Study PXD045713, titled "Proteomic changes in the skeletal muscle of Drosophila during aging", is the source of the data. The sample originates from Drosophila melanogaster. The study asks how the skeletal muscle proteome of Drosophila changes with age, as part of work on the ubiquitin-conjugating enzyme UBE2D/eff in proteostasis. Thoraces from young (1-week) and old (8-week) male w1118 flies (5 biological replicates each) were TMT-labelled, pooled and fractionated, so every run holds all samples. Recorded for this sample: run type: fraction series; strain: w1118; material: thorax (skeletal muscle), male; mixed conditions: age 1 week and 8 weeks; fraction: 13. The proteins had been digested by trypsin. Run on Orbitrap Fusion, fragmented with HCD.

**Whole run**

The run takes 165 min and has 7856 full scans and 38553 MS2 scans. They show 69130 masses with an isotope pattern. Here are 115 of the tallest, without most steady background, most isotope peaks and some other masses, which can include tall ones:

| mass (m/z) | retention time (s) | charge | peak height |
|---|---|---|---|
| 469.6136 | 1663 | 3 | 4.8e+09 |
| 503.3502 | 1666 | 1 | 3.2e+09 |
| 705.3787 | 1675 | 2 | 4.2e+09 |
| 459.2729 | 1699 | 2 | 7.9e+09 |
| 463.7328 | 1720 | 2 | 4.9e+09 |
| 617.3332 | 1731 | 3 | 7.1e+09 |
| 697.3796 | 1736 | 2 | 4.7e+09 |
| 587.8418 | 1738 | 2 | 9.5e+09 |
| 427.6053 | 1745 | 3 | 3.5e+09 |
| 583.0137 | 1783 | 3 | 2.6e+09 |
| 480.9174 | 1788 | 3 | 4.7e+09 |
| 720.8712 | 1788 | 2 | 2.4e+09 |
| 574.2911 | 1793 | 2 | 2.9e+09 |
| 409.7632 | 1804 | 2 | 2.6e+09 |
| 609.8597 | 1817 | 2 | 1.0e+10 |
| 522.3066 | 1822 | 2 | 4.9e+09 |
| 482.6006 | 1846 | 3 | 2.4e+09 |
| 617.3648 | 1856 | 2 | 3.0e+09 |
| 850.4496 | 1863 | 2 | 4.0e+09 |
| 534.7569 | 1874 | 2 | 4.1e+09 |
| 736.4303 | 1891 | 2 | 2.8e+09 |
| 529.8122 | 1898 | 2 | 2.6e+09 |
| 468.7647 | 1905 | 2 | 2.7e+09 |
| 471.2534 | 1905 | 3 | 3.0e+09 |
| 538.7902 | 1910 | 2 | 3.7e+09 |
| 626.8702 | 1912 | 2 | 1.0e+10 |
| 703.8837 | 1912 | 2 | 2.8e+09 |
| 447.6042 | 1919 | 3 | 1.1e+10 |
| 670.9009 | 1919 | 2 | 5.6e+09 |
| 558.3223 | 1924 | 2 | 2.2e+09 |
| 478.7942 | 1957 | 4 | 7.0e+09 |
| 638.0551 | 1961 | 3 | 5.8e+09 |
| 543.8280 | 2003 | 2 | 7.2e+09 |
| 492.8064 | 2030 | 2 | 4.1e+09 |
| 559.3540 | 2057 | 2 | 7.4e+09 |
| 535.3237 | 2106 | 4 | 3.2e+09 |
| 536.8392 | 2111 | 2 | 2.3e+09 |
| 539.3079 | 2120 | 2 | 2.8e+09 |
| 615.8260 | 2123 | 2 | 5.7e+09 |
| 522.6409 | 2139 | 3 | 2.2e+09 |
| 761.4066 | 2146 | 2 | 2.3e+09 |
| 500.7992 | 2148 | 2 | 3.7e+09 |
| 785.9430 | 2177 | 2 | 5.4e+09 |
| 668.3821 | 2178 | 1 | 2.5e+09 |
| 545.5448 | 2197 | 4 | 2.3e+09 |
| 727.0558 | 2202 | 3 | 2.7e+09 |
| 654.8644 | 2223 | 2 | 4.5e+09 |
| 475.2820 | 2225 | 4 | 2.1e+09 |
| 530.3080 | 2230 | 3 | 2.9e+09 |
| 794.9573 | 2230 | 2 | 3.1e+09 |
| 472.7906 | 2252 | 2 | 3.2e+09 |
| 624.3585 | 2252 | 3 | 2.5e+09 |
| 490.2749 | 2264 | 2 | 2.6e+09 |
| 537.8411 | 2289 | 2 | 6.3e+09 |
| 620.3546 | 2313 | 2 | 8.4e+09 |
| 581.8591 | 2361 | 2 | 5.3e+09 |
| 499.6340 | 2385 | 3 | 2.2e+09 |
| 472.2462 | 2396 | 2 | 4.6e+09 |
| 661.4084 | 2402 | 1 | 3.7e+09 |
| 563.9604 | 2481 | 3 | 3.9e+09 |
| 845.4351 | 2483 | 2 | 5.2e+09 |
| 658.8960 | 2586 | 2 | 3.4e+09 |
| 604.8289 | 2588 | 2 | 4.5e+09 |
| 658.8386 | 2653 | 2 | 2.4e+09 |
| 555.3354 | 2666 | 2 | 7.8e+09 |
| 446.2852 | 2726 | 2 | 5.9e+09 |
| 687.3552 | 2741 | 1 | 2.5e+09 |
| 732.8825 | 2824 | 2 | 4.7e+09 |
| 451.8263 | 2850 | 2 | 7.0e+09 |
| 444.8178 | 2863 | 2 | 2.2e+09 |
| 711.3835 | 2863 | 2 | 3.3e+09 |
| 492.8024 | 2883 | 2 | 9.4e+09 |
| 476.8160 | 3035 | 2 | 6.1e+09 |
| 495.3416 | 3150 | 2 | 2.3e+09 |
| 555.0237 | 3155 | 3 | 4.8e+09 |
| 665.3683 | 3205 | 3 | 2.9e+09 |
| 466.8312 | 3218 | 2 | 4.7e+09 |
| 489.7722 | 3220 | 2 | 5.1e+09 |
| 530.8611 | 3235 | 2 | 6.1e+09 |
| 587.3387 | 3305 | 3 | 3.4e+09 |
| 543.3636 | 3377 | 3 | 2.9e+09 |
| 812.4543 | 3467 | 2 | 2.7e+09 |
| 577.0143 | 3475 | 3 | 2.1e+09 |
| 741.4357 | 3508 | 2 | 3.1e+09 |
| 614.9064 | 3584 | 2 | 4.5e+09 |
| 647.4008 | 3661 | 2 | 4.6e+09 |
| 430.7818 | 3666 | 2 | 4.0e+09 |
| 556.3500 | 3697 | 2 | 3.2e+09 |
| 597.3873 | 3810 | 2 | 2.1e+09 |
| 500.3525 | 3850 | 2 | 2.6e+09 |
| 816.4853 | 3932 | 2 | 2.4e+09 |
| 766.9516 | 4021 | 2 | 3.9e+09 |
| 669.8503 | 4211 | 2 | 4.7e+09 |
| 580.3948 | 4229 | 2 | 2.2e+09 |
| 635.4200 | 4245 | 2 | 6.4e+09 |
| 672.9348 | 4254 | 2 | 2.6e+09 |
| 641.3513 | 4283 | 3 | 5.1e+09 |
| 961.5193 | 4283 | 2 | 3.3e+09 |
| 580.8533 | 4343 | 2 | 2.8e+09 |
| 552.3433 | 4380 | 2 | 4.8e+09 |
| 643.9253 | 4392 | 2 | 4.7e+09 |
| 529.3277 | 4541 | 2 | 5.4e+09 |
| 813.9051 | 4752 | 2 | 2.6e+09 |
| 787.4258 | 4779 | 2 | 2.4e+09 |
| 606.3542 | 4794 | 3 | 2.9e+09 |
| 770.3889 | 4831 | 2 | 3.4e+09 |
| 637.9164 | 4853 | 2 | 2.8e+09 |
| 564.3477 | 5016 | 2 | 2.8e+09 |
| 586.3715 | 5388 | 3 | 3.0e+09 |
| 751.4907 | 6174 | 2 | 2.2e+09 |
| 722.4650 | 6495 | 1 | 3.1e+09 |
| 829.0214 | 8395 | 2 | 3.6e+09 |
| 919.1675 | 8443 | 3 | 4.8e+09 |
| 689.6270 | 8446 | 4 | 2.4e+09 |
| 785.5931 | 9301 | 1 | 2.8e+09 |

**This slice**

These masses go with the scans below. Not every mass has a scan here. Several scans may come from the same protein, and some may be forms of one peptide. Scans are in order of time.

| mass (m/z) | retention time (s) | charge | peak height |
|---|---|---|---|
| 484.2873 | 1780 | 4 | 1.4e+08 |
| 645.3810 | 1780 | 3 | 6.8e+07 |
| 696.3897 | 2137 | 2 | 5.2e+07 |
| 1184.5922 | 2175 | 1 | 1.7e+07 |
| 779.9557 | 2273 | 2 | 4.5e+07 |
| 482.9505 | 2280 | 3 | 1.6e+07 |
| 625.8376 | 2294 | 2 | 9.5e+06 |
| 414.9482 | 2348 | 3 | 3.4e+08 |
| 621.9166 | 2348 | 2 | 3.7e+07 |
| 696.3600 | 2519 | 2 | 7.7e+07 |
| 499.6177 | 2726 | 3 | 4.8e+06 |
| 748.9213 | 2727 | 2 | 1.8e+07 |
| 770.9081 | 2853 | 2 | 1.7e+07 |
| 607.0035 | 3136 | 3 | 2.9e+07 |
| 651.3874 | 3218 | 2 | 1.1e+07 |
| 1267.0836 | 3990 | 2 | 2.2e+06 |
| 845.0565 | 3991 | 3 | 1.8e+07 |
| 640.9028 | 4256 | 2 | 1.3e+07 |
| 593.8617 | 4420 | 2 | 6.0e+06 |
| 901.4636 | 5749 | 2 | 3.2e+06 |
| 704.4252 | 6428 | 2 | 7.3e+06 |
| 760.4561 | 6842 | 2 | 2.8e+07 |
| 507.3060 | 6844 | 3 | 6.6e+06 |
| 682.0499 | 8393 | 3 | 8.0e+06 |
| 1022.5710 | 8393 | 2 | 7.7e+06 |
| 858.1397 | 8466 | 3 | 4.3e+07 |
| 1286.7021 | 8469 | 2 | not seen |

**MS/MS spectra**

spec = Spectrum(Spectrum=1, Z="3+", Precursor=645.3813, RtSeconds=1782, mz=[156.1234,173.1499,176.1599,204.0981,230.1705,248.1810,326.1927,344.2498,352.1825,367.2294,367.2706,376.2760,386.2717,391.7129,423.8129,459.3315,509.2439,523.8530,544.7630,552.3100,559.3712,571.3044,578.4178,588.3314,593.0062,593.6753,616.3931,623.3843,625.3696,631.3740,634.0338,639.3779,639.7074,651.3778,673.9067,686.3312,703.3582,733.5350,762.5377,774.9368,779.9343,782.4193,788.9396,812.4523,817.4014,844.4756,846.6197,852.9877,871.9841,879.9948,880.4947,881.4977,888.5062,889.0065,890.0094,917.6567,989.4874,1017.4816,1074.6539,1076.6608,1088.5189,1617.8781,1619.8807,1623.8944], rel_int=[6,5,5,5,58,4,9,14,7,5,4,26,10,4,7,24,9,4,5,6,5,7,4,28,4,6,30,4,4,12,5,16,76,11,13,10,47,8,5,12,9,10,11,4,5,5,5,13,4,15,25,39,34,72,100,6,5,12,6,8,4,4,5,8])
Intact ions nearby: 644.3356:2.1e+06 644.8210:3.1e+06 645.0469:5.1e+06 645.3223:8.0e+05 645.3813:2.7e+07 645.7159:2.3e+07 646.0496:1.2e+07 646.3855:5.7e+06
Proposed peptide: (tmt)-RSDDNAEALK(tmt)K(tmt) 0.99
Protein: Adenylate kinase 2 (Ak2, Q9U915)
Assigned peaks:
376.2760 y1 +K(tmt)
733.5350 y2 +K(tmt)
367.2706 y2²⁺
846.6197 y3 +L
423.8129 y3²⁺
917.6567 y4 +A
459.3315 y4²⁺
523.8530 y5²⁺ +E
559.3712 y6²⁺ +A
616.3931 y7²⁺ +N
673.9067 y8²⁺ +D
774.9368 y10²⁺ +SD
386.2717 b1 +(tmt)-R
588.3314 b3 +SD
703.3582 b4 +D
352.1825 b4²⁺
817.4014 b5 +N
1017.4816 b7 +AE
509.2439 b7²⁺
1088.5189 b8 +A
544.7630 b8²⁺
779.9343 b10²⁺ +LK(tmt)
571.3044 b3-NH3
686.3312 b4-NH3
989.4874 a7
639.3779 prec-H2O³⁺
639.7074 prec-NH3³⁺
230.1705 whole tag

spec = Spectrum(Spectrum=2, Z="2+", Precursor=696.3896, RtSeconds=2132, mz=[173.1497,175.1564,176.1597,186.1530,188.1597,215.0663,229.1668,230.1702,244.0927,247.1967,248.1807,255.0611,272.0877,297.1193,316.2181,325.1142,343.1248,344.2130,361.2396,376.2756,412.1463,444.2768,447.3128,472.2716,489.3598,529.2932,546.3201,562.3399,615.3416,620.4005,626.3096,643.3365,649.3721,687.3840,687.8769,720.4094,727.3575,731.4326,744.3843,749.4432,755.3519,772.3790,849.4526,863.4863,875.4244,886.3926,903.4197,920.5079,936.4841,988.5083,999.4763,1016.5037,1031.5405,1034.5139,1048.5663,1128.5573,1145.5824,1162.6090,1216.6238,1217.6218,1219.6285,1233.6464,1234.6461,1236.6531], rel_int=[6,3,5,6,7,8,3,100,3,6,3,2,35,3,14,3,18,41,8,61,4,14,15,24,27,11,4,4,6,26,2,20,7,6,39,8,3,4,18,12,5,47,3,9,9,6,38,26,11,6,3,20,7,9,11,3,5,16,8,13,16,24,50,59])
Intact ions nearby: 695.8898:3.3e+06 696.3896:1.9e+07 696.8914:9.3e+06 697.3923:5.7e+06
Proposed peptide: (tmt)-NQGNEMLK(tmt) 0.99
Protein: protein-serine/threonine phosphatase (PpD3, Q9VH81)
Assigned peaks:
376.2756 y1 +K(tmt)
489.3598 y2 +L
620.4005 y3 +M
749.4432 y4 +E
863.4863 y5 +N
920.5079 y6 +G
1048.5663 y7 +Q
344.2130 b1 +(tmt)-N
472.2716 b2 +Q
529.2932 b3 +G
643.3365 b4 +N
772.3790 b5 +E
903.4197 b6 +M
1016.5037 b7 +L
731.4326 y4-H2O
1031.5405 y7-NH3
626.3096 b4-NH3
755.3519 b5-NH3
886.3926 b6-NH3
999.4763 b7-NH3
316.2181 a1
444.2768 a2
615.3416 a4
744.3843 a5
875.4244 a6
988.5083 a7
687.3840 prec-H2O²⁺
687.8769 prec-NH3²⁺
244.0927 internal-NE
230.1702 whole tag

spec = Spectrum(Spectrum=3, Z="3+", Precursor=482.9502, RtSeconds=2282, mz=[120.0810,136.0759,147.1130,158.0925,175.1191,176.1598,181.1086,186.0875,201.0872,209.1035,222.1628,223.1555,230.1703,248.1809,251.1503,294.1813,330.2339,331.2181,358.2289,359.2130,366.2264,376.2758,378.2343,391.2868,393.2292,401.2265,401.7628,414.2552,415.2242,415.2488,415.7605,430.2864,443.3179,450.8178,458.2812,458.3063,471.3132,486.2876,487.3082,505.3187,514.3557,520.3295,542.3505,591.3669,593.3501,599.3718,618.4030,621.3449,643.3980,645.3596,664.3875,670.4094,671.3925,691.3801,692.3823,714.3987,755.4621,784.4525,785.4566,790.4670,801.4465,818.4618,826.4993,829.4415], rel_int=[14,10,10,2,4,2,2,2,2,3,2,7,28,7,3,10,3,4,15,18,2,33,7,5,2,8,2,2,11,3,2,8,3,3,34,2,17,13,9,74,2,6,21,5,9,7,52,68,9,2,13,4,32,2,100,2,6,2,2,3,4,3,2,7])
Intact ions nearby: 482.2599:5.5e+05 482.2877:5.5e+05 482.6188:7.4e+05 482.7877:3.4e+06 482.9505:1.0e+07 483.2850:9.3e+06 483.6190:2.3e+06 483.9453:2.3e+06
Proposed peptide: (tmt)-EVYAHIEK(tmt) 0.99
Protein: RE06583p (Dmel\CG31810, Q8SX47)
Assigned peaks:
376.2758 y1 +K(tmt)
505.3187 y2 +E
618.4030 y3 +I
755.4621 y4 +H
378.2343 y4²⁺
826.4993 y5 +A
359.2130 b1 +(tmt)-E
458.2812 b2 +V
621.3449 b3 +Y
692.3823 b4 +A
829.4415 b5 +H
415.2242 b5²⁺
487.3082 y2-H2O
331.2181 a1
430.2864 a2
593.3501 a3
664.3875 a4
801.4465 a5
181.1086 internal-AH-CO
209.1035 internal-AH
223.1555 internal-HI-CO
251.1503 internal-HI
136.0759 Imm-Y
230.1703 whole tag

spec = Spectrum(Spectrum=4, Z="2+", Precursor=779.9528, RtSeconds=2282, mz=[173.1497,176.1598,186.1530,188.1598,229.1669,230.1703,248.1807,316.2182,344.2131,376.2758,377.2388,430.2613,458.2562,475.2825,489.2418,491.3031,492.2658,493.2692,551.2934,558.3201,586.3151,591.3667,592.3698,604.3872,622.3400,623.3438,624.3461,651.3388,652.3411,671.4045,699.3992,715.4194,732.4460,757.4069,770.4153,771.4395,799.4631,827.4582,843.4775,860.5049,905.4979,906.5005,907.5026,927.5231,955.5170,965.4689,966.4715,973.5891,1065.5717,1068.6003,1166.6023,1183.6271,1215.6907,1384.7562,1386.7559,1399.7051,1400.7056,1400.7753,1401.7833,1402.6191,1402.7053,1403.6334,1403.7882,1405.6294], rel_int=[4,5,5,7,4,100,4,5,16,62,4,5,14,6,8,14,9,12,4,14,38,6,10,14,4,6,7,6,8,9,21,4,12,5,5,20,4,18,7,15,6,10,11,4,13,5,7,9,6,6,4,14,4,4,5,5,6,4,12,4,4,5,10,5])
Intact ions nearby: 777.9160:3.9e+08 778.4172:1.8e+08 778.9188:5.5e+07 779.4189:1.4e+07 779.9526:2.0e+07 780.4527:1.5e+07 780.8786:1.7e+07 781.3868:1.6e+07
Proposed peptide: (tmt)-NNQIQQLDK(tmt) 0.99
Protein: Eukaryotic translation initiation factor 4E transporter (4E-T, Q8IH18)
Assigned peaks:
376.2758 y1 +K(tmt)
491.3031 y2 +D
604.3872 y3 +L
732.4460 y4 +Q
860.5049 y5 +Q
973.5891 y6 +I
1215.6907 y8 +NQ
344.2131 b1 +(tmt)-N
458.2562 b2 +N
586.3151 b3 +Q
699.3992 b4 +I
827.4582 b5 +Q
955.5170 b6 +Q
1068.6003 b7 +L
1183.6271 b8 +D
715.4194 y4-NH3
843.4775 y5-NH3
1166.6023 b8-NH3
316.2182 a1
430.2613 a2
558.3201 a3
671.4045 a4
799.4631 a5
927.5231 a6
771.4395 prec-NH3²⁺
230.1703 whole tag

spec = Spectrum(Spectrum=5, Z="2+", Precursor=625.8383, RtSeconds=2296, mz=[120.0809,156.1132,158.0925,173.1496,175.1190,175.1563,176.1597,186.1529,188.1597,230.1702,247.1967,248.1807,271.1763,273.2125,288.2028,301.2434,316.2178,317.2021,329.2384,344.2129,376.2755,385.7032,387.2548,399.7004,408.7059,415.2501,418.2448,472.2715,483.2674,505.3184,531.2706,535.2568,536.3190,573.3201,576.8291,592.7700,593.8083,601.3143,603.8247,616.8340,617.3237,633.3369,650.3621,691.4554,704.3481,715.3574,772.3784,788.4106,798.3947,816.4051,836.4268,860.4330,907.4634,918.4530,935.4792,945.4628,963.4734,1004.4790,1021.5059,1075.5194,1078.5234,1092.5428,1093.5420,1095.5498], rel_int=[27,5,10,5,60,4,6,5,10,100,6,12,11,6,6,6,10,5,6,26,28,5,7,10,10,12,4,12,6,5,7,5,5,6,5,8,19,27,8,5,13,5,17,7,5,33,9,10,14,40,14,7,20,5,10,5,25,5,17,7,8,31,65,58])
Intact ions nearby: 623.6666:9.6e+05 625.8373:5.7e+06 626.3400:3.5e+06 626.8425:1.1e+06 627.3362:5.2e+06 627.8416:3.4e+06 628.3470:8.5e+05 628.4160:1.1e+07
Proposed peptide: (tmt)-NAGENTFLR 0.99
Protein: LD30826p (Dmel\CG7536, Q9VWZ2)
Assigned peaks:
175.1190 y1 +R
288.2028 y2 +L
536.3190 y4 +TF
650.3621 y5 +N
836.4268 y7 +GE
907.4634 y8 +A
344.2129 b1 +(tmt)-N
415.2501 b2 +A
472.2715 b3 +G
601.3143 b4 +E
715.3574 b5 +N
816.4051 b6 +T
963.4734 b7 +F
158.0925 y1-NH3
271.1763 y2-NH3
418.2448 y3-NH3
633.3369 y5-NH3
798.3947 b6-H2O
945.4628 b7-H2O
316.2178 a1
387.2548 a2
573.3201 a4
788.4106 a6
935.4792 a7
616.8340 prec-H2O²⁺
617.3237 prec-NH3²⁺
120.0809 Imm-F
230.1702 whole tag

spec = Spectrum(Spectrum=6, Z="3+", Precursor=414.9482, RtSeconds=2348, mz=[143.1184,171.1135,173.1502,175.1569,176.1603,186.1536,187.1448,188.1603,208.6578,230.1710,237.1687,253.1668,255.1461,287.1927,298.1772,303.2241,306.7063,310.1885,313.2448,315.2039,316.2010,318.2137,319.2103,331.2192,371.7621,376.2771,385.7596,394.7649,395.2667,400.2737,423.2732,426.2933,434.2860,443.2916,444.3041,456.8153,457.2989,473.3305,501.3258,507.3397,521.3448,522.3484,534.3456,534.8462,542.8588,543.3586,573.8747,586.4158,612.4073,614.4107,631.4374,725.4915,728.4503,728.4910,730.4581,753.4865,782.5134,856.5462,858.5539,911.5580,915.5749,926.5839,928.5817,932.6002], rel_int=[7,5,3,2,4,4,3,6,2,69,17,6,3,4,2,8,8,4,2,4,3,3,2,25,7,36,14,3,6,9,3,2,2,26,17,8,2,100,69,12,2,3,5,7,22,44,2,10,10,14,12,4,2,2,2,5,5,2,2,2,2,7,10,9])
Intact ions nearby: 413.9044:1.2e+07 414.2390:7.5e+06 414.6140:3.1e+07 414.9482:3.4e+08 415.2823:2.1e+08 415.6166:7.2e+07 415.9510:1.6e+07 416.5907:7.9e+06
Proposed peptide: (tmt)-TLGLRPK(tmt) 0.99
Protein: AT09463p (Khkl1, Q8T3Q7)
Assigned peaks:
376.2771 y1 +K(tmt)
473.3305 y2 +P
237.1687 y2²⁺
371.7621 y4²⁺ +LR
400.2737 y5²⁺ +G
456.8153 y6²⁺ +L
331.2192 b1 +(tmt)-T
444.3041 b2 +L
501.3258 b3 +G
614.4107 b4 +L
385.7596 b5²⁺ +R
434.2860 b6²⁺ +P
612.4073 y3-NH3
306.7063 y3-NH3²⁺
725.4915 y4-NH3
782.5134 y5-NH3
426.2933 b2-H2O
753.4865 b5-NH3
303.2241 a1
586.4158 a4
143.1184 internal-LG-CO
171.1135 internal-LG
230.1710 whole tag

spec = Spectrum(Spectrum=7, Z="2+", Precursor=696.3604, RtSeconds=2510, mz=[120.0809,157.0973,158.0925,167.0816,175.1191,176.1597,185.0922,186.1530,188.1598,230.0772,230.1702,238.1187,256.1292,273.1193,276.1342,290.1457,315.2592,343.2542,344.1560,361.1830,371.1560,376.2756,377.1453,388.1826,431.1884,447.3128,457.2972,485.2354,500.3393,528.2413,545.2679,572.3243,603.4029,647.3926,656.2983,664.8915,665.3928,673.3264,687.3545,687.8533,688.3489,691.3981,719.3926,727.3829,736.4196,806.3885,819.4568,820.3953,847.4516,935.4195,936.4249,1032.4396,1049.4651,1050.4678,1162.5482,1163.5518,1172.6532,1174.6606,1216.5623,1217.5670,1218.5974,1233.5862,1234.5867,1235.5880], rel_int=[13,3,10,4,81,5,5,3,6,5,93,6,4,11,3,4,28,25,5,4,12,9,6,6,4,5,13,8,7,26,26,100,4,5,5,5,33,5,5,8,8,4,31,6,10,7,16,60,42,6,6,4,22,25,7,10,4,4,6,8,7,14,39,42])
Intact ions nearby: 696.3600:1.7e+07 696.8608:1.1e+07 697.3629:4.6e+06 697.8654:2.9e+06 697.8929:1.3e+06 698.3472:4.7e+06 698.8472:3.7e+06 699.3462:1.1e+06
Proposed peptide: (tmt)-INDFQPSADR 0.99
Protein: Glucosamine-6-phosphate deaminase (Gnpda, Q9VMP9)
Assigned peaks:
175.1191 y1 +R
290.1457 y2 +D
361.1830 y3 +A
545.2679 y5 +PS
673.3264 y6 +Q
820.3953 y7 +F
935.4195 y8 +D
1049.4651 y9 +N
343.2542 b1 +(tmt)-I
457.2972 b2 +N
572.3243 b3 +D
719.3926 b4 +F
847.4516 b5 +Q
158.0925 y1-NH3
273.1193 y2-NH3
344.1560 y3-NH3
431.1884 y4-NH3
528.2413 y5-NH3
656.2983 y6-NH3
1032.4396 y9-NH3
315.2592 a1
691.3981 a4
819.4568 a5
687.3545 prec-H2O²⁺
157.0973 internal-PS-CO
167.0816 internal-PS-H2O
185.0922 internal-PS
230.0772 internal-ND
238.1187 internal-PSA-H2O
256.1292 internal-PSA
276.1342 internal-FQ
371.1560 internal-PSAD
377.1453 internal-NDF
120.0809 Imm-F
230.1702 whole tag
936.4249 y8 iso1
1050.4678 y9 iso1

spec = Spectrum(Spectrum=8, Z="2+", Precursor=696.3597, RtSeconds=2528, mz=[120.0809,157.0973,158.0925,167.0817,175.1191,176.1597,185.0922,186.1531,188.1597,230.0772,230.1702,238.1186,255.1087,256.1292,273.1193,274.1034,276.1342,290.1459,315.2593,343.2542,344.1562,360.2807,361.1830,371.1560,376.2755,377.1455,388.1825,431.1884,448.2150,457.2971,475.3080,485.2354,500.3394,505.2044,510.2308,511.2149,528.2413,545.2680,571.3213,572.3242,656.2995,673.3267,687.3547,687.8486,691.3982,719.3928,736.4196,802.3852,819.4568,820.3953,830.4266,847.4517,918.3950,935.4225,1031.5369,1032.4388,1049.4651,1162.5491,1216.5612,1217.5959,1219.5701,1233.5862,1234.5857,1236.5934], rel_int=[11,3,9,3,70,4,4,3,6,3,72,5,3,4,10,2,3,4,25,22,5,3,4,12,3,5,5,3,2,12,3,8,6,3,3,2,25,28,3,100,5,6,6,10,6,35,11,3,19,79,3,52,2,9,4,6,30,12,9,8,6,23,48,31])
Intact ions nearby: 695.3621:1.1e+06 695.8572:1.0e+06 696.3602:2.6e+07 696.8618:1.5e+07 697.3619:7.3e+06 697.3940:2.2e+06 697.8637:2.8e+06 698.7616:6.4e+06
The same precursor as scan 7 and at about the same time. Shared peaks include scan 7's y1, y2, y3, y5, y6, y7, y8 and y9.
Proposed peptide: (tmt)-INDFQPSADR 0.99
Protein: Glucosamine-6-phosphate deaminase (Gnpda, Q9VMP9)
Assigned peaks:
175.1191 y1 +R
290.1459 y2 +D
361.1830 y3 +A
448.2150 y4 +S
545.2680 y5 +P
673.3267 y6 +Q
820.3953 y7 +F
935.4225 y8 +D
1049.4651 y9 +N
343.2542 b1 +(tmt)-I
457.2971 b2 +N
572.3242 b3 +D
719.3928 b4 +F
847.4517 b5 +Q
1031.5369 b7 +PS
1217.5959 b9 +AD
158.0925 y1-NH3
273.1193 y2-NH3
344.1562 y3-NH3
431.1884 y4-NH3
528.2413 y5-NH3
656.2995 y6-NH3
802.3852 y7-H2O
918.3950 y8-NH3
1032.4388 y9-NH3
830.4266 b5-NH3
315.2593 a1
691.3982 a4
819.4568 a5
687.3547 prec-H2O²⁺
687.8486 prec-NH3²⁺
157.0973 internal-PS-CO
167.0817 internal-PS-H2O
185.0922 internal-PS
230.0772 internal-ND
238.1186 internal-PSA-H2O
256.1292 internal-PSA
274.1034 internal-SAD
276.1342 internal-FQ
371.1560 internal-PSAD
377.1455 internal-NDF
505.2044 internal-NDFQ
120.0809 Imm-F
230.1702 whole tag

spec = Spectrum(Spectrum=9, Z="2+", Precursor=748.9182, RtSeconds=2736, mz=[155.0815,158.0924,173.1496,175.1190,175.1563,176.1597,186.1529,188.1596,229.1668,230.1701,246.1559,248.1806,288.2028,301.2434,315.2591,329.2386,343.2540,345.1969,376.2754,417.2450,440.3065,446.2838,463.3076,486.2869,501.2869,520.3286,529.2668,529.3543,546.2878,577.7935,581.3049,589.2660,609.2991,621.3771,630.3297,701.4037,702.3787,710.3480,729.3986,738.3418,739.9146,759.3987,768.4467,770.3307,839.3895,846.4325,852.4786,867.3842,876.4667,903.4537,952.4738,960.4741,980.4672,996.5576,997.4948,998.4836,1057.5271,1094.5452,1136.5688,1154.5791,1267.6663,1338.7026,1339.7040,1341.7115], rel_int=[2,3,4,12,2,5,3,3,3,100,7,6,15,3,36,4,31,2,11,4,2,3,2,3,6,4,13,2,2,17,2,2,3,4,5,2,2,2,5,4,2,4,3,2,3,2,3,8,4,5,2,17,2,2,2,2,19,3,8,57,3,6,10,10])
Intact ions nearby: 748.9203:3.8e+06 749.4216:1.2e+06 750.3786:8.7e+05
Proposed peptide: (tmt)-IPPGGSGGVEEIR 0.99
Protein: Lipid droplet defective, isoform E (ldd, X2JG15)
Assigned peaks:
175.1190 y1 +R
288.2028 y2 +I
417.2450 y3 +E
546.2878 y4 +E
702.3787 y6 +GV
759.3987 y7 +G
846.4325 y8 +S
903.4537 y9 +G
960.4741 y10 +G
1057.5271 y11 +P
529.2668 y11²⁺
1154.5791 y12 +P
577.7935 y12²⁺
343.2540 b1 +(tmt)-I
440.3065 b2 +P
852.4786 b8
158.0924 y1-NH3
1136.5688 y12-H2O
315.2591 a1
739.9146 prec-H2O²⁺
155.0815 internal-PG
230.1701 whole tag

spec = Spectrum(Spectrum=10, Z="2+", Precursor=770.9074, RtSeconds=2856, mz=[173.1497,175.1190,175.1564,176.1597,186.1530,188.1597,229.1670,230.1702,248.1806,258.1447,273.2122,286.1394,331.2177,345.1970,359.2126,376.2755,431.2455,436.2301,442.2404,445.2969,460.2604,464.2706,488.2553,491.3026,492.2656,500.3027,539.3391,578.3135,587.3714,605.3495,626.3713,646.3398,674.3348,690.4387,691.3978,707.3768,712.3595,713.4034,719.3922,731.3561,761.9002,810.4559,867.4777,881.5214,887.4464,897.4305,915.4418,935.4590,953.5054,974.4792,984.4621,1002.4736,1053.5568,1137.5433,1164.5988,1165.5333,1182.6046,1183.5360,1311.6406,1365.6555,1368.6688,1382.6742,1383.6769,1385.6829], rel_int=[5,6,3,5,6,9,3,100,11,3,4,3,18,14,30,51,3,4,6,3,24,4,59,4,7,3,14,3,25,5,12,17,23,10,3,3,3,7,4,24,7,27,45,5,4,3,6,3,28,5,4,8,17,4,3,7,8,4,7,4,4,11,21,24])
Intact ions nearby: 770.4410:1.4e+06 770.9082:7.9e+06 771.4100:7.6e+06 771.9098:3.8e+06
Proposed peptide: (tmt)-EEWGPSSYK(tmt) 0.99
Protein: trypsin (Q29QE7)
Assigned peaks:
376.2755 y1 +K(tmt)
539.3391 y2 +Y
626.3713 y3 +S
713.4034 y4 +S
810.4559 y5 +P
867.4777 y6 +G
1053.5568 y7 +W
1182.6046 y8 +E
359.2126 b1 +(tmt)-E
488.2553 b2 +E
674.3348 b3 +W
731.3561 b4 +G
915.4418 b6 +PS
1002.4736 b7 +S
1165.5333 b8 +Y
1164.5988 y8-H2O
897.4305 b6-H2O
984.4621 b7-H2O
331.2177 a1
460.2604 a2
646.3398 a3
887.4464 a6
974.4792 a7
1137.5433 a8
761.9002 prec-H2O²⁺
230.1702 whole tag

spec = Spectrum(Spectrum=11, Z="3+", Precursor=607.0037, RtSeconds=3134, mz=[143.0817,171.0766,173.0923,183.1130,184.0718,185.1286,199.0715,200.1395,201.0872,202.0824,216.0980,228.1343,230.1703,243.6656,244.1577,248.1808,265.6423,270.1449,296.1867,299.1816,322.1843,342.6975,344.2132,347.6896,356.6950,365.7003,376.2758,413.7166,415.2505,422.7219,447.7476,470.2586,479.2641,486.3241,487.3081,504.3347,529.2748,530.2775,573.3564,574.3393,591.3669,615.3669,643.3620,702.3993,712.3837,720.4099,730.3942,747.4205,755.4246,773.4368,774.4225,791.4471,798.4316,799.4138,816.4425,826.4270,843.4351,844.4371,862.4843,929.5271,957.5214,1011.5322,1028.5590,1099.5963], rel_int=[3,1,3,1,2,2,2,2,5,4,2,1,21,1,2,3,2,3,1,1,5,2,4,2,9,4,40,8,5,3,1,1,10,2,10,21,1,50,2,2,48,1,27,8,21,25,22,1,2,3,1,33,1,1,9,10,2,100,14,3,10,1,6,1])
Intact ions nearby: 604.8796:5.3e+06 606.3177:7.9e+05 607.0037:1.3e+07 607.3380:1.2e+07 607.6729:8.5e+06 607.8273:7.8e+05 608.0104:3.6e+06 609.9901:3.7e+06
Proposed peptide: (tmt)-SQPAGSSLPSSSAGK(tmt) 0.80
Protein: Bitesize, isoform E (btsz, A8JR10), if the peptide is right
Assigned peaks:
376.2758 y1 +K(tmt)
504.3347 y3 +AG
591.3669 y4 +S
296.1867 y4²⁺
862.4843 y7 +PSS
844.4371 b7
957.5214 b8 +L
486.3241 y3-H2O
487.3081 y3-NH3
244.1577 y3-NH3²⁺
573.3564 y4-H2O
574.3393 y4-NH3
747.4205 y6-H2O
826.4270 b7-H2O
816.4425 a7
929.5271 a8
216.0980 internal-AGS
230.1703 whole tag

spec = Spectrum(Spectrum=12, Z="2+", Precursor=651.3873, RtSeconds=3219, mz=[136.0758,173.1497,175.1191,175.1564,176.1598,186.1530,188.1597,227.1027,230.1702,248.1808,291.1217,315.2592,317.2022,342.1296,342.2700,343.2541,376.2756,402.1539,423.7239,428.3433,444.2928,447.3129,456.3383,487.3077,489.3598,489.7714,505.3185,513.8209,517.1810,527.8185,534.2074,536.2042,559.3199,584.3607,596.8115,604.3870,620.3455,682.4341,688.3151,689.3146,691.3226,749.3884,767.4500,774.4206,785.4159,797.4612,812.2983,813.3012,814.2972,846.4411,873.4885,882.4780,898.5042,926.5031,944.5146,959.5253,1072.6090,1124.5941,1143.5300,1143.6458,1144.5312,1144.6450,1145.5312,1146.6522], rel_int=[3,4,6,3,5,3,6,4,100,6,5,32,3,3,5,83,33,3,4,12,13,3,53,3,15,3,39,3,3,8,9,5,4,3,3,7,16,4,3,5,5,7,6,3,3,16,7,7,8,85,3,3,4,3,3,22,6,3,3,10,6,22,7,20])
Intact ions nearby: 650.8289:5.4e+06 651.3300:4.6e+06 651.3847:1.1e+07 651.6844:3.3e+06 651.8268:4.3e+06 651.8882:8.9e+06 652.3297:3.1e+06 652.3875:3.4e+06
Proposed peptide: (tmt)-LLPEDEK(tmt) 0.99
Protein: Brahma-associated protein 111kD (Bap111, Q9BIW6)
Assigned peaks:
376.2756 y1 +K(tmt)
505.3185 y2 +E
620.3455 y3 +D
749.3884 y4 +E
846.4411 y5 +P
423.7239 y5²⁺
959.5253 y6 +L
343.2541 b1 +(tmt)-L
456.3383 b2 +L
682.4341 b4 +PE
797.4612 b5 +D
926.5031 b6 +E
487.3077 y2-H2O
315.2592 a1
428.3433 a2
898.5042 a6
227.1027 internal-PE
342.1296 internal-PED
230.1702 whole tag

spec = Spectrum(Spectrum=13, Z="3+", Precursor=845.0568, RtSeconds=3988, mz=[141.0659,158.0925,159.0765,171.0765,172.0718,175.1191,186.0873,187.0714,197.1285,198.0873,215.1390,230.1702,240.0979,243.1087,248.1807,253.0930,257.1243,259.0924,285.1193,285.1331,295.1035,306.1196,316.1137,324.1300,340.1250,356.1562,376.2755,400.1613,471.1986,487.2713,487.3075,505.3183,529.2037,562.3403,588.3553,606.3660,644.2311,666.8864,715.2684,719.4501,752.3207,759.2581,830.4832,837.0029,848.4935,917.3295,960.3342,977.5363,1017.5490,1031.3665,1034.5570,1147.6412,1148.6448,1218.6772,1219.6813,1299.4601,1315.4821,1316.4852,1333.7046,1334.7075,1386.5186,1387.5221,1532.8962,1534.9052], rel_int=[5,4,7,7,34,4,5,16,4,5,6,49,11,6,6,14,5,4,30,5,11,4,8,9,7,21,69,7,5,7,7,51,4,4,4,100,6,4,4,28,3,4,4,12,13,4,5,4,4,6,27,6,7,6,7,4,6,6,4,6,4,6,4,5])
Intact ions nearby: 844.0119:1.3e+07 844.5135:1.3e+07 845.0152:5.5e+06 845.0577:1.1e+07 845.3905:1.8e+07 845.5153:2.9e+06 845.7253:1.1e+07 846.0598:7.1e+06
Proposed peptide: (ac)-AGNANSDDEFHDAIGEEITEK(tmt) 0.99
Protein: Tetratricopeptide repeat protein 1 (Ttc1, Q9VEV3)
Assigned peaks:
376.2755 y1 +K(tmt)
505.3183 y2 +E
606.3660 y3 +T
719.4501 y4 +I
848.4935 y5 +E
977.5363 y6 +E
1034.5570 y7 +G
1147.6412 y8 +I
1218.6772 y9 +A
1333.7046 y10 +D
171.0765 b2 +(ac)-AG
285.1193 b3 +N
356.1562 b4 +A
1315.4821 b12
1386.5186 b13 +A
487.3075 y2-H2O
588.3553 y3-H2O
830.4832 y5-H2O
257.1243 a3
158.0925 internal-NA-CO
159.0765 internal-DA-CO
172.0718 internal-GN
186.0873 internal-NA
187.0714 internal-DA
197.1285 internal-IT-H2O
215.1390 internal-IT
243.1087 internal-GNA
253.0930 internal-HD
259.0924 internal-EE
285.1331 internal-FH
316.1137 internal-GEE
324.1300 internal-HDA
400.1613 internal-FHD
471.1986 internal-FHDA
529.2037 internal-DEFH
230.1702 whole tag
1148.6448 y8 iso1
1219.6813 y9 iso1
1316.4852 b12 iso1
1334.7075 y10 iso1
1387.5221 b13 iso1

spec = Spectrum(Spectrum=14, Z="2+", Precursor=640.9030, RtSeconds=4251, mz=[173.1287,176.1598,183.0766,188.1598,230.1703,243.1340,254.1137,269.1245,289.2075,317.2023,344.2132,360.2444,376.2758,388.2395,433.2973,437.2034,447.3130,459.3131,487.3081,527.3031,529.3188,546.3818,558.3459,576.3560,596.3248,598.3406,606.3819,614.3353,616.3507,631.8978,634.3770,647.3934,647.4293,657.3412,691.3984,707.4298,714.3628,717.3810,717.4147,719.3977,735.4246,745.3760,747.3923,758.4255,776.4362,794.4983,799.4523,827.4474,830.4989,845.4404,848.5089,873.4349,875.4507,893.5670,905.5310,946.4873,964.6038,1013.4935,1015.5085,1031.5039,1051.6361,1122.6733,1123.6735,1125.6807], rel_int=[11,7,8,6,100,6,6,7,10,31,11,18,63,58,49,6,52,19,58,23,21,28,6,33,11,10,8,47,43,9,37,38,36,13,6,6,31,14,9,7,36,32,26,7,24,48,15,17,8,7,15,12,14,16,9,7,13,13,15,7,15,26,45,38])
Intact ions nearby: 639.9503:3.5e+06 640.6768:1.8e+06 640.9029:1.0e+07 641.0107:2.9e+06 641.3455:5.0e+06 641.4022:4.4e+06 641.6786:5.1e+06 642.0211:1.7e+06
Proposed peptide: (tmt)-SAVFTLGK(tmt) 0.99
Protein: RE06583p (Dmel\CG31810, Q8SX47)
Assigned peaks:
376.2758 y1 +K(tmt)
433.2973 y2 +G
546.3818 y3 +L
647.4293 y4 +T
794.4983 y5 +F
893.5670 y6 +V
964.6038 y7 +A
317.2023 b1 +(tmt)-S
388.2395 b2 +A
487.3081 b3 +V
634.3770 b4 +F
735.4246 b5 +T
848.5089 b6 +L
905.5310 b7 +G
717.4147 b5-H2O
830.4989 b6-H2O
289.2075 a1
360.2444 a2
459.3131 a3
606.3819 a4
707.4298 a5
631.8978 prec-H2O²⁺
230.1703 whole tag
Likely interfering peptide: (tmt)-ALDSMQASLEAEAK(tmt) (3+, m/z 641.35): y2 447.3130, b3 529.3188, y3 576.3560, b4 616.3507, y4 647.3934, b5 747.3923, y5 776.4362, b6 875.4507, b7 946.4873

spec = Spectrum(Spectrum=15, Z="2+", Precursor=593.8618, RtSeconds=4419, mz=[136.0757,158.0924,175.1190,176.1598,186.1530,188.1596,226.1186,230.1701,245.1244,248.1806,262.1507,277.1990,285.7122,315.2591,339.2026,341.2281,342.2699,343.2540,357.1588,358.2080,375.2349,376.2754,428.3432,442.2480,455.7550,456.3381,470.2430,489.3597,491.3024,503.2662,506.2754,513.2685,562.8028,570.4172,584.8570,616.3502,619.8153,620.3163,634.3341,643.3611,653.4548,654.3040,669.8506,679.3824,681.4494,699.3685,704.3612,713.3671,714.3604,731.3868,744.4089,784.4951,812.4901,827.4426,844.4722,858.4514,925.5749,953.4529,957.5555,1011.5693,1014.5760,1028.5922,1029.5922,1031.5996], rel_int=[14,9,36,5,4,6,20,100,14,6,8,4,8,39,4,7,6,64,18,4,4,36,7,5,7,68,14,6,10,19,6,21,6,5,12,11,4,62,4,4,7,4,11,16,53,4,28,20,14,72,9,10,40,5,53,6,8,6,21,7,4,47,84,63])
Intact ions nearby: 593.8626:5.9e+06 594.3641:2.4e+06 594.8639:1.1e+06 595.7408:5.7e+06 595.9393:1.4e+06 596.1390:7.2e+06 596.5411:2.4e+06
Proposed peptide: (tmt)-ILPQMISR 0.99
Protein: RE06583p (Dmel\CG31810, Q8SX47)
Assigned peaks:
175.1190 y1 +R
262.1507 y2 +S
375.2349 y3 +I
506.2754 y4 +M
634.3341 y5 +Q
731.3868 y6 +P
844.4722 y7 +L
343.2540 b1 +(tmt)-I
456.3381 b2 +L
681.4494 b4 +PQ
812.4901 b5 +M
925.5749 b6 +I
158.0924 y1-NH3
245.1244 y2-NH3
358.2080 y3-NH3
714.3604 y6-NH3
827.4426 y7-NH3
315.2591 a1
428.3432 a2
653.4548 a4
784.4951 a5
584.8570 prec-H2O²⁺
226.1186 internal-PQ
339.2026 internal-LPQ
357.1588 internal-PQM
470.2430 internal-LPQM
230.1701 whole tag

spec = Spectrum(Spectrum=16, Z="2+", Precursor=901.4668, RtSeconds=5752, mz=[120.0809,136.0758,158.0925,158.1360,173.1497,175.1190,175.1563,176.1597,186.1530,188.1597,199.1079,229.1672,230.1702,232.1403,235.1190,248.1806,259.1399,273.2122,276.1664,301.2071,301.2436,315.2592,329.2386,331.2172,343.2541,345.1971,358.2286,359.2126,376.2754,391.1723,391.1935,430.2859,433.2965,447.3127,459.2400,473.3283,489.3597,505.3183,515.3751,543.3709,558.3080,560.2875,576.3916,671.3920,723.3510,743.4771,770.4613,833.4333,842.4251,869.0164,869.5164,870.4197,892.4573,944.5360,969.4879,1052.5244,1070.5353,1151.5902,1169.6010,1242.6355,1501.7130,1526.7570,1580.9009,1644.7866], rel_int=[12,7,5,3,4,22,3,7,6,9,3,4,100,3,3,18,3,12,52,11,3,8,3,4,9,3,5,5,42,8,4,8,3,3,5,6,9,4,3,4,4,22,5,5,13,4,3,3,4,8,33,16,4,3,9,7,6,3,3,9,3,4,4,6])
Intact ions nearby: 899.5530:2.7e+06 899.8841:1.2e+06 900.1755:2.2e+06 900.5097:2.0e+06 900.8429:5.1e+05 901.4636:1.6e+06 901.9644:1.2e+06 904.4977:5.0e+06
Proposed peptide: (tmt)-ASGDYFVTVIEDTR 0.99
Protein: Glucosamine 6-phosphate N-acetyltransferase (Gnpnat, A0A0B4KI57)
Assigned peaks:
175.1190 y1 +R
276.1664 y2 +T
391.1935 y3 +D
833.4333 y7
1242.6355 y10 +YFV
1501.7130 y13 +SGD
301.2071 b1 +(tmt)-A
560.2875 b4 +SGD
723.3510 b5 +Y
870.4197 b6 +F
969.4879 b7 +V
1070.5353 b8 +T
1169.6010 b9 +V
1526.7570 b12 +IED
158.0925 y1-NH3
259.1399 y2-NH3
1052.5244 b8-H2O
1151.5902 b9-H2O
273.2122 a1
842.4251 a6
892.4573 prec-H2O²⁺
120.0809 Imm-F
136.0758 Imm-Y
230.1702 whole tag

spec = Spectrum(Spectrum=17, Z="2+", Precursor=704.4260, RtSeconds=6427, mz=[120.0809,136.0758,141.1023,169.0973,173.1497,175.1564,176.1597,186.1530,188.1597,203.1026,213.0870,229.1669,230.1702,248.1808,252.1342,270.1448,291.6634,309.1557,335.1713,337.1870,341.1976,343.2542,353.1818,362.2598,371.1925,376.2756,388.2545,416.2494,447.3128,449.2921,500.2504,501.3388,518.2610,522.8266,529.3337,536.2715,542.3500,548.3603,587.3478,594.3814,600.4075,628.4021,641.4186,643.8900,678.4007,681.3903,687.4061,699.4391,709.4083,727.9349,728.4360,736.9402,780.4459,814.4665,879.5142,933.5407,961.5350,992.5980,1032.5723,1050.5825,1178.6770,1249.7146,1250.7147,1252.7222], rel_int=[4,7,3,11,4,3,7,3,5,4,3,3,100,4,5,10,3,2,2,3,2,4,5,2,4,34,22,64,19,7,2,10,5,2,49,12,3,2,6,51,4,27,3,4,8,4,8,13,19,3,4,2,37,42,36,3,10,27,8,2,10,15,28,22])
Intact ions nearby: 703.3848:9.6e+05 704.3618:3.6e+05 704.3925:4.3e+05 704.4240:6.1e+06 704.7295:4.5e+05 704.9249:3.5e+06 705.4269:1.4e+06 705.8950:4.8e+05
Proposed peptide: (tmt)-WIVADFAK(tmt) 0.99
Protein: RE06583p (Dmel\CG31810, Q8SX47)
Assigned peaks:
376.2756 y1 +K(tmt)
447.3128 y2 +A
594.3814 y3 +F
709.4083 y4 +D
780.4459 y5 +A
879.5142 y6 +V
992.5980 y7 +I
416.2494 b1 +(tmt)-W
529.3337 b2 +I
628.4021 b3 +V
699.4391 b4 +A
814.4665 b5 +D
961.5350 b6 +F
1032.5723 b7 +A
388.2545 a1
501.3388 a2
600.4075 a3
933.5407 a6
120.0809 Imm-F
230.1702 whole tag

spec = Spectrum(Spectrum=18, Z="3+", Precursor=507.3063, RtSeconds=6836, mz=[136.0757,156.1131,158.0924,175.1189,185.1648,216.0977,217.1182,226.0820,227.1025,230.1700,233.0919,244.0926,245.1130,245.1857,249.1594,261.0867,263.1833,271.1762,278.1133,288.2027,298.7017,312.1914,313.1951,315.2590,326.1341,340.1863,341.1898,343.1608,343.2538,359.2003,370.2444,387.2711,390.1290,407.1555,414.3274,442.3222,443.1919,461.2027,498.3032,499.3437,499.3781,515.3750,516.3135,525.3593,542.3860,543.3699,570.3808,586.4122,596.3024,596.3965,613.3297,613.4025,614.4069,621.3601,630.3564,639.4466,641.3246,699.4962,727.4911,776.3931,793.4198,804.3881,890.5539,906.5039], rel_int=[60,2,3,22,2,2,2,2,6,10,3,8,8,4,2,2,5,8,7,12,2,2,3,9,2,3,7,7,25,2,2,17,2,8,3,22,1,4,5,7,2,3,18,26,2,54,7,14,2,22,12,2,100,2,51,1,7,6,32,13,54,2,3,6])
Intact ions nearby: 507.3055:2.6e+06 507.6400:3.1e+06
Proposed peptide: (tmt)-IVTAIYNEVLR 0.99
Protein: GMP synthase (glutamine-hydrolyzing) (bur, Q8WSN4)
Assigned peaks:
175.1189 y1 +R
288.2027 y2 +L
387.2711 y3 +V
516.3135 y4 +E
630.3564 y5 +N
793.4198 y6 +Y
906.5039 y7 +I
343.2538 b1 +(tmt)-I
442.3222 b2 +V
543.3699 b3 +T
614.4069 b4 +A
727.4911 b5 +I
890.5539 b6 +Y
158.0924 y1-NH3
271.1762 y2-NH3
370.2444 y3-NH3
498.3032 y4-H2O
613.3297 y5-NH3
776.3931 y6-NH3
525.3593 b3-H2O
596.3965 b4-H2O
315.2590 a1
414.3274 a2
515.3750 a3
586.4122 a4
699.4962 a5
216.0977 internal-NE-CO
226.0820 internal-NE-H2O
244.0926 internal-NE
278.1133 internal-YN
343.1608 internal-NEV
407.1555 internal-YNE
136.0757 Imm-Y
230.1700 whole tag

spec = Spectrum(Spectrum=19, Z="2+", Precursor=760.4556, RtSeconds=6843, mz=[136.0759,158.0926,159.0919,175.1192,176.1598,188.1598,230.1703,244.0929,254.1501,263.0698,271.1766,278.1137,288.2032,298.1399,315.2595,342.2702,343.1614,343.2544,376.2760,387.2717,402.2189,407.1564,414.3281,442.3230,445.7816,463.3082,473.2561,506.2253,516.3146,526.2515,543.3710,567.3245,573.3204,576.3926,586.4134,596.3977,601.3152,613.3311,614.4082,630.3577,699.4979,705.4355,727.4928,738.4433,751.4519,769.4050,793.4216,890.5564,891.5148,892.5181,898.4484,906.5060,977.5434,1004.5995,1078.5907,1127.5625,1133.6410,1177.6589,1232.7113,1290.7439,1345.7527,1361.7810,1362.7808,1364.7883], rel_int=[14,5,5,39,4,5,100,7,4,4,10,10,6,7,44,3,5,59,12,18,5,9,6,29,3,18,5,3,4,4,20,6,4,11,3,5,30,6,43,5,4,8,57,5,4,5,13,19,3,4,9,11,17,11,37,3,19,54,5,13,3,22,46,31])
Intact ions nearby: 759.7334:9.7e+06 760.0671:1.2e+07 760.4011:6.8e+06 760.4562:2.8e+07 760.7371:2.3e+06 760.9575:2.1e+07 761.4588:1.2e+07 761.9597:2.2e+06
Same neutral mass as scan 18, in a different charge state and at about the same time. Recurring here: that scan's b6, y1, y2, y3, y4, y5, y6 and y7.
Proposed peptide: (tmt)-IVTAIYNEVLR 0.99
Protein: GMP synthase (glutamine-hydrolyzing) (bur, Q8WSN4)
Assigned peaks:
175.1192 y1 +R
288.2032 y2 +L
387.2717 y3 +V
516.3146 y4 +E
630.3577 y5 +N
793.4216 y6 +Y
906.5060 y7 +I
977.5434 y8 +A
1078.5907 y9 +T
1177.6589 y10 +V
343.2544 b1 +(tmt)-I
442.3230 b2 +V
543.3710 b3 +T
614.4082 b4 +A
727.4928 b5 +I
890.5564 b6 +Y
1004.5995 b7 +N
1133.6410 b8 +E
1232.7113 b9 +V
158.0926 y1-NH3
271.1766 y2-NH3
613.3311 y5-NH3
596.3977 b4-H2O
315.2595 a1
414.3281 a2
586.4134 a4
699.4979 a5
751.4519 prec-H2O²⁺
244.0929 internal-NE
278.1137 internal-YN
343.1614 internal-NEV
407.1564 internal-YNE
506.2253 internal-YNEV
136.0759 Imm-Y
230.1703 whole tag
Likely interfering peptide: (tmt)-GDAQPAEIDM(ox)LWEISK(tmt) (3+, m/z 759.73): y1 376.2760, b2 402.2189, y2 463.3082, b3 473.2561, y3 576.3926, b4 601.3152, y4 705.4355, b6 769.4050, y5 891.5148, b7 898.4484

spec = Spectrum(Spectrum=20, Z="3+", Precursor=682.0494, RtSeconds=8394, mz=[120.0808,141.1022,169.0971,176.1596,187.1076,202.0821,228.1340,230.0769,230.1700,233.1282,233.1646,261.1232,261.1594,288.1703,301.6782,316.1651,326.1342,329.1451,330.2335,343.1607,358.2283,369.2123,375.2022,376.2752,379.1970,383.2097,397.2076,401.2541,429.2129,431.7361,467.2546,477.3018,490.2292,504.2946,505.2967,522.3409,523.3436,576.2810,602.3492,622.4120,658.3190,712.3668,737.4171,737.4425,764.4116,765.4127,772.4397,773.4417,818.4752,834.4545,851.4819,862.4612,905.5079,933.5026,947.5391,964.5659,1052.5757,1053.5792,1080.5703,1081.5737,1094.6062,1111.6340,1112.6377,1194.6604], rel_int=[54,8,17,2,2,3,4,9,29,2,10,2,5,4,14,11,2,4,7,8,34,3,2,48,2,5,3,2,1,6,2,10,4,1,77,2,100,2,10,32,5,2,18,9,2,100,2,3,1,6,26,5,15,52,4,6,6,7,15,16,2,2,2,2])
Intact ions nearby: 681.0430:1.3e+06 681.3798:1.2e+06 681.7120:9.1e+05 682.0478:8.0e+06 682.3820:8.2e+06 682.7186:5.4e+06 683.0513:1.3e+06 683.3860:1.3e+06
Proposed peptide: (tmt)-QFPYPAFLNDVFK(tmt) 0.99
Protein: Lipid droplet defective, isoform E (ldd, X2JG15)
Assigned peaks:
376.2752 y1 +K(tmt)
523.3436 y2 +F
622.4120 y3 +V
737.4425 y4 +D
851.4819 y5 +N
964.5659 y6 +L
1111.6340 y7 +F
358.2283 b1 +(tmt)-Q
505.2967 b2 +F
602.3492 b3 +P
765.4127 b4 +Y
862.4612 b5 +P
933.5026 b6 +A
1080.5703 b7 +F
834.4545 y5-NH3
947.5391 y6-NH3
1094.6062 y7-NH3
330.2335 a1
477.3018 a2
737.4171 a4
905.5079 a6
1052.5757 a7
141.1022 internal-PA-CO
169.0971 internal-PA
202.0821 internal-ND-CO
228.1340 internal-LN
230.0769 internal-ND
233.1282 internal-PY-CO
233.1646 internal-FL-CO
261.1232 internal-PY
261.1594 internal-FL
316.1651 internal-PAF
329.1451 internal-NDV
343.1607 internal-LND
375.2022 internal-FLN
429.2129 internal-PYPA
490.2292 internal-FLND
576.2810 internal-PYPAF
658.3190 internal-PAFLND
120.0808 Imm-F
230.1700 whole tag
1053.5792 a7 iso1
1081.5737 b7 iso1
1112.6377 y7 iso1

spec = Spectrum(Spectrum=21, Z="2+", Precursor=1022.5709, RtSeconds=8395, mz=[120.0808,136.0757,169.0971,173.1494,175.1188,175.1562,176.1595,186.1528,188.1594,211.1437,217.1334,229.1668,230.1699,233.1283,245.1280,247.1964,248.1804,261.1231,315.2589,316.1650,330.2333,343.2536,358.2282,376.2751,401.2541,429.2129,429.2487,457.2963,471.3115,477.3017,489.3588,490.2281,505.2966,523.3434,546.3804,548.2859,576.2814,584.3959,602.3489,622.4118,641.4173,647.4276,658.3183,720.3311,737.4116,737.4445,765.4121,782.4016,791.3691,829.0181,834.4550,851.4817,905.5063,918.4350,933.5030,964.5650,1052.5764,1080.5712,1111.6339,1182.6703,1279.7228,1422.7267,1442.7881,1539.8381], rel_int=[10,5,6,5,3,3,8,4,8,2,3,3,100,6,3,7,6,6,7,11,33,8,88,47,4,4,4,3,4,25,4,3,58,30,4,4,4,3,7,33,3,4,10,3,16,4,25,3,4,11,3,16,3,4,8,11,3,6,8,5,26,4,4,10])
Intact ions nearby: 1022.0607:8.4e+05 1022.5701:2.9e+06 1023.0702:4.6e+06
Same neutral mass as scan 20, at another charge and at about the same time. Shared peaks include scan 20's b7, y1, y2, y3, y4, y5, y6 and y7.
Proposed peptide: (tmt)-QFPYPAFLNDVFK(tmt) 0.99
Protein: Lipid droplet defective, isoform E (ldd, X2JG15)
Assigned peaks:
376.2751 y1 +K(tmt)
523.3434 y2 +F
622.4118 y3 +V
737.4445 y4 +D
851.4817 y5 +N
964.5650 y6 +L
1111.6339 y7 +F
1182.6703 y8 +A
1279.7228 y9 +P
1442.7881 y10 +Y
1539.8381 y11 +P
358.2282 b1 +(tmt)-Q
505.2966 b2 +F
602.3489 b3 +P
765.4121 b4 +Y
933.5030 b6 +PA
1080.5712 b7 +F
1422.7267 b10 +LND
834.4550 y5-NH3
330.2333 a1
477.3017 a2
905.5063 a6
1052.5764 a7
169.0971 internal-PA
217.1334 internal-FP-CO
233.1283 internal-PY-CO
245.1280 internal-FP
261.1231 internal-PY
316.1650 internal-PAF
429.2129 internal-PYPA
429.2487 internal-PAFL
490.2281 internal-FLND
576.2814 internal-PYPAF
658.3183 internal-PAFLND
120.0808 Imm-F
136.0757 Imm-Y
230.1699 whole tag

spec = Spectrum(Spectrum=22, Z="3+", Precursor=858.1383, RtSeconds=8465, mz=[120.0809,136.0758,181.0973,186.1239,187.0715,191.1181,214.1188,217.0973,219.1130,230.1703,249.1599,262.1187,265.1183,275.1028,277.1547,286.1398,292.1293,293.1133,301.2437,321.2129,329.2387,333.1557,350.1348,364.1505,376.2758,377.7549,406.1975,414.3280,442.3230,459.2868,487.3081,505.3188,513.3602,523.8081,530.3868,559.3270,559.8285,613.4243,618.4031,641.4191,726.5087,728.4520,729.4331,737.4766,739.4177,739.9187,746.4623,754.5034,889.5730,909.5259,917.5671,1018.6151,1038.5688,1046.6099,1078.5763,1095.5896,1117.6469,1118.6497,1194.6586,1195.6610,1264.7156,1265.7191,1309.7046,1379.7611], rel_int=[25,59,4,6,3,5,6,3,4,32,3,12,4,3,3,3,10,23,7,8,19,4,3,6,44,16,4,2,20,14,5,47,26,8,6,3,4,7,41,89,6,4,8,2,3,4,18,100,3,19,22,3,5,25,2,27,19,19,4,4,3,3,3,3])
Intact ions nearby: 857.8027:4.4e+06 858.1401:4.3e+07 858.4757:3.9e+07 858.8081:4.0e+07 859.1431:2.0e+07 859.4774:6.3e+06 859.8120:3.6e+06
Proposed peptide: (tmt)-VIAQLYEAFNVGEYQLEK(tmt) 0.99
Protein: Calcium uniporter protein, mitochondrial (MCU, Q8IQ70)
Assigned peaks:
376.2758 y1 +K(tmt)
505.3188 y2 +E
618.4031 y3 +L
746.4623 y4 +Q
909.5259 y5 +Y
1038.5688 y6 +E
1095.5896 y7 +G
1194.6586 y8 +V
329.2387 b1 +(tmt)-V
442.3230 b2 +I
513.3602 b3 +A
641.4191 b4 +Q
754.5034 b5 +L
917.5671 b6 +Y
1046.6099 b7 +E
1117.6469 b8 +A
1264.7156 b9 +F
487.3081 y2-H2O
728.4520 y4-H2O
729.4331 y4-NH3
737.4766 b5-NH3
301.2437 a1
414.3280 a2
613.4243 a4
726.5087 a5
889.5730 a6
1018.6151 a7
186.1239 internal-NV-CO
187.0715 internal-GE
191.1181 internal-AF-CO
214.1188 internal-NV
219.1130 internal-AF
249.1599 internal-LY-CO
262.1187 internal-FN
265.1183 internal-YE-CO
275.1028 internal-YE-H2O
277.1547 internal-LY
286.1398 internal-VGE
292.1293 internal-YQ
293.1133 internal-YE
333.1557 internal-AFN
350.1348 internal-GEY
364.1505 internal-YEA
406.1975 internal-LYE
120.0809 Imm-F
136.0758 Imm-Y
230.1703 whole tag
1118.6497 b8 iso1
1195.6610 y8 iso1
1265.7191 b9 iso1

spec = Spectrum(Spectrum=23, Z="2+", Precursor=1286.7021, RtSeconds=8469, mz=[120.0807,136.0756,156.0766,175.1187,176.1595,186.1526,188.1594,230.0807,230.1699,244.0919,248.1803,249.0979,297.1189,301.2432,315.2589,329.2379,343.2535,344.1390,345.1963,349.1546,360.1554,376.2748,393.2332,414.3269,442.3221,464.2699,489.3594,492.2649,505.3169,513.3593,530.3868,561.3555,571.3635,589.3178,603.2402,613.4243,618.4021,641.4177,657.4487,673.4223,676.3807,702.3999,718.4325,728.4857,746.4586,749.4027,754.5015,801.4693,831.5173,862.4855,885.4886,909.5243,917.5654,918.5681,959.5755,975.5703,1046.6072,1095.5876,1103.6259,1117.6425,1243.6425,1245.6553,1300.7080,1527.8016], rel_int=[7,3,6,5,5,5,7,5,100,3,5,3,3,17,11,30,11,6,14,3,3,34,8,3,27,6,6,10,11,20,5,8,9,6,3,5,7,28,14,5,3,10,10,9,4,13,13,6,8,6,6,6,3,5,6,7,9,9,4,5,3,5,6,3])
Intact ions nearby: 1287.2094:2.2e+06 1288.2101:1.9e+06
Same neutral mass as scan 22, in a different charge state and at about the same time. Shared peaks include that scan's b7, b8, y1, y2, y3, y4, y5 and y7.
Proposed peptide: (tmt)-VIAQLYEAFNVGEYQLEK(tmt) 0.99
Protein: Calcium uniporter protein, mitochondrial (MCU, Q8IQ70)
Assigned peaks:
376.2748 y1 +K(tmt)
505.3169 y2 +E
618.4021 y3 +L
746.4586 y4 +Q
909.5243 y5 +Y
1095.5876 y7 +GE
329.2379 b1 +(tmt)-V
442.3221 b2 +I
513.3593 b3 +A
641.4177 b4 +Q
754.5015 b5 +L
917.5654 b6 +Y
1046.6072 b7 +E
1117.6425 b8 +A
301.2432 a1
414.3269 a2
613.4243 a4
120.0807 Imm-F
136.0756 Imm-Y
230.1699 whole tag

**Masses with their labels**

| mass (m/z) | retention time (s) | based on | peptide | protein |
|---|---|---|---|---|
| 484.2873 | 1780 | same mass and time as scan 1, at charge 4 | (tmt)-RSDDNAEALK(tmt)K(tmt) | Ak2 |
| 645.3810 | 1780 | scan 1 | (tmt)-RSDDNAEALK(tmt)K(tmt) | Ak2 |
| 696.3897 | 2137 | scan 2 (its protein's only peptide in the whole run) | (tmt)-NQGNEMLK(tmt) | PpD3 (rests on one peptide) |
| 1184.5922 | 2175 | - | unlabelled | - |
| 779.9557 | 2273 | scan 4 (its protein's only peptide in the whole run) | (tmt)-NNQIQQLDK(tmt) | 4E-T (rests on one peptide) |
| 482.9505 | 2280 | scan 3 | (tmt)-EVYAHIEK(tmt) | RE06583p (Q8SX47) |
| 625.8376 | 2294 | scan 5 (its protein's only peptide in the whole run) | (tmt)-NAGENTFLR | LD30826p (Q9VWZ2) (rests on one peptide) |
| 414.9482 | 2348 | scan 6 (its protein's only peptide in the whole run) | (tmt)-TLGLRPK(tmt) | Khkl1 (rests on one peptide) |
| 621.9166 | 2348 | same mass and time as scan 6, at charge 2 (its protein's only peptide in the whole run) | (tmt)-TLGLRPK(tmt) | Khkl1 (rests on one peptide) |
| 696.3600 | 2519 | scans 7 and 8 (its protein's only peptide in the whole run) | (tmt)-INDFQPSADR | Gnpda (rests on one peptide) |
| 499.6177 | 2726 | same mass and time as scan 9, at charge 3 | (tmt)-IPPGGSGGVEEIR | ldd |
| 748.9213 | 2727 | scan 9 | (tmt)-IPPGGSGGVEEIR | ldd |
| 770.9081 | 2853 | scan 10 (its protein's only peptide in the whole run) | (tmt)-EEWGPSSYK(tmt) | trypsin (Q29QE7) (rests on one peptide) |
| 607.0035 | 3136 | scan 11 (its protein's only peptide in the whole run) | (tmt)-SQPAGSSLPSSSAGK(tmt) (uncertain) | btsz, if the peptide is right (rests on one peptide) |
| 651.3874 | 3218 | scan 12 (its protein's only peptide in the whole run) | (tmt)-LLPEDEK(tmt) | Bap111 (rests on one peptide) |
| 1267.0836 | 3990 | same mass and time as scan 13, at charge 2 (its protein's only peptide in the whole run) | (ac)-AGNANSDDEFHDAIGEEITEK(tmt) | Ttc1 (rests on one peptide) |
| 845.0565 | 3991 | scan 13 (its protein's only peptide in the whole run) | (ac)-AGNANSDDEFHDAIGEEITEK(tmt) | Ttc1 (rests on one peptide) |
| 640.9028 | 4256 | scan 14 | (tmt)-SAVFTLGK(tmt) | RE06583p (Q8SX47) |
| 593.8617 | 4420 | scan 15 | (tmt)-ILPQMISR | RE06583p (Q8SX47) |
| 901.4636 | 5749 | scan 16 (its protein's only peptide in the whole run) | (tmt)-ASGDYFVTVIEDTR | Gnpnat (rests on one peptide) |
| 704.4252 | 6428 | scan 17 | (tmt)-WIVADFAK(tmt) | RE06583p (Q8SX47) |
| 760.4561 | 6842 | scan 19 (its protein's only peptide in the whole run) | (tmt)-IVTAIYNEVLR | bur (rests on one peptide) |
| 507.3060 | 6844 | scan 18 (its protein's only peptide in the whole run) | (tmt)-IVTAIYNEVLR | bur (rests on one peptide) |
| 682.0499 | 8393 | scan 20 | (tmt)-QFPYPAFLNDVFK(tmt) | ldd |
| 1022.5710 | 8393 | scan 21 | (tmt)-QFPYPAFLNDVFK(tmt) | ldd |
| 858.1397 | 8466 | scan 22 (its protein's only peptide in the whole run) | (tmt)-VIAQLYEAFNVGEYQLEK(tmt) | MCU (rests on one peptide) |
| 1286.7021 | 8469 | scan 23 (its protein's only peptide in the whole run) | (tmt)-VIAQLYEAFNVGEYQLEK(tmt) | MCU (rests on one peptide) |

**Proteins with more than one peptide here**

- Scans 3, 14, 15 and 17: 4 peptides of RE06583p (Dmel\CG31810, Q8SX47). These scans cover residues 110-117, 120-127, 176-183 and 266-273 of its 324 residues.
- Scans 9, 20 and 21: 2 peptides of Lipid droplet defective, isoform E (ldd, X2JG15). These scans cover residues 612-624 and 949-961 of its 1998 residues.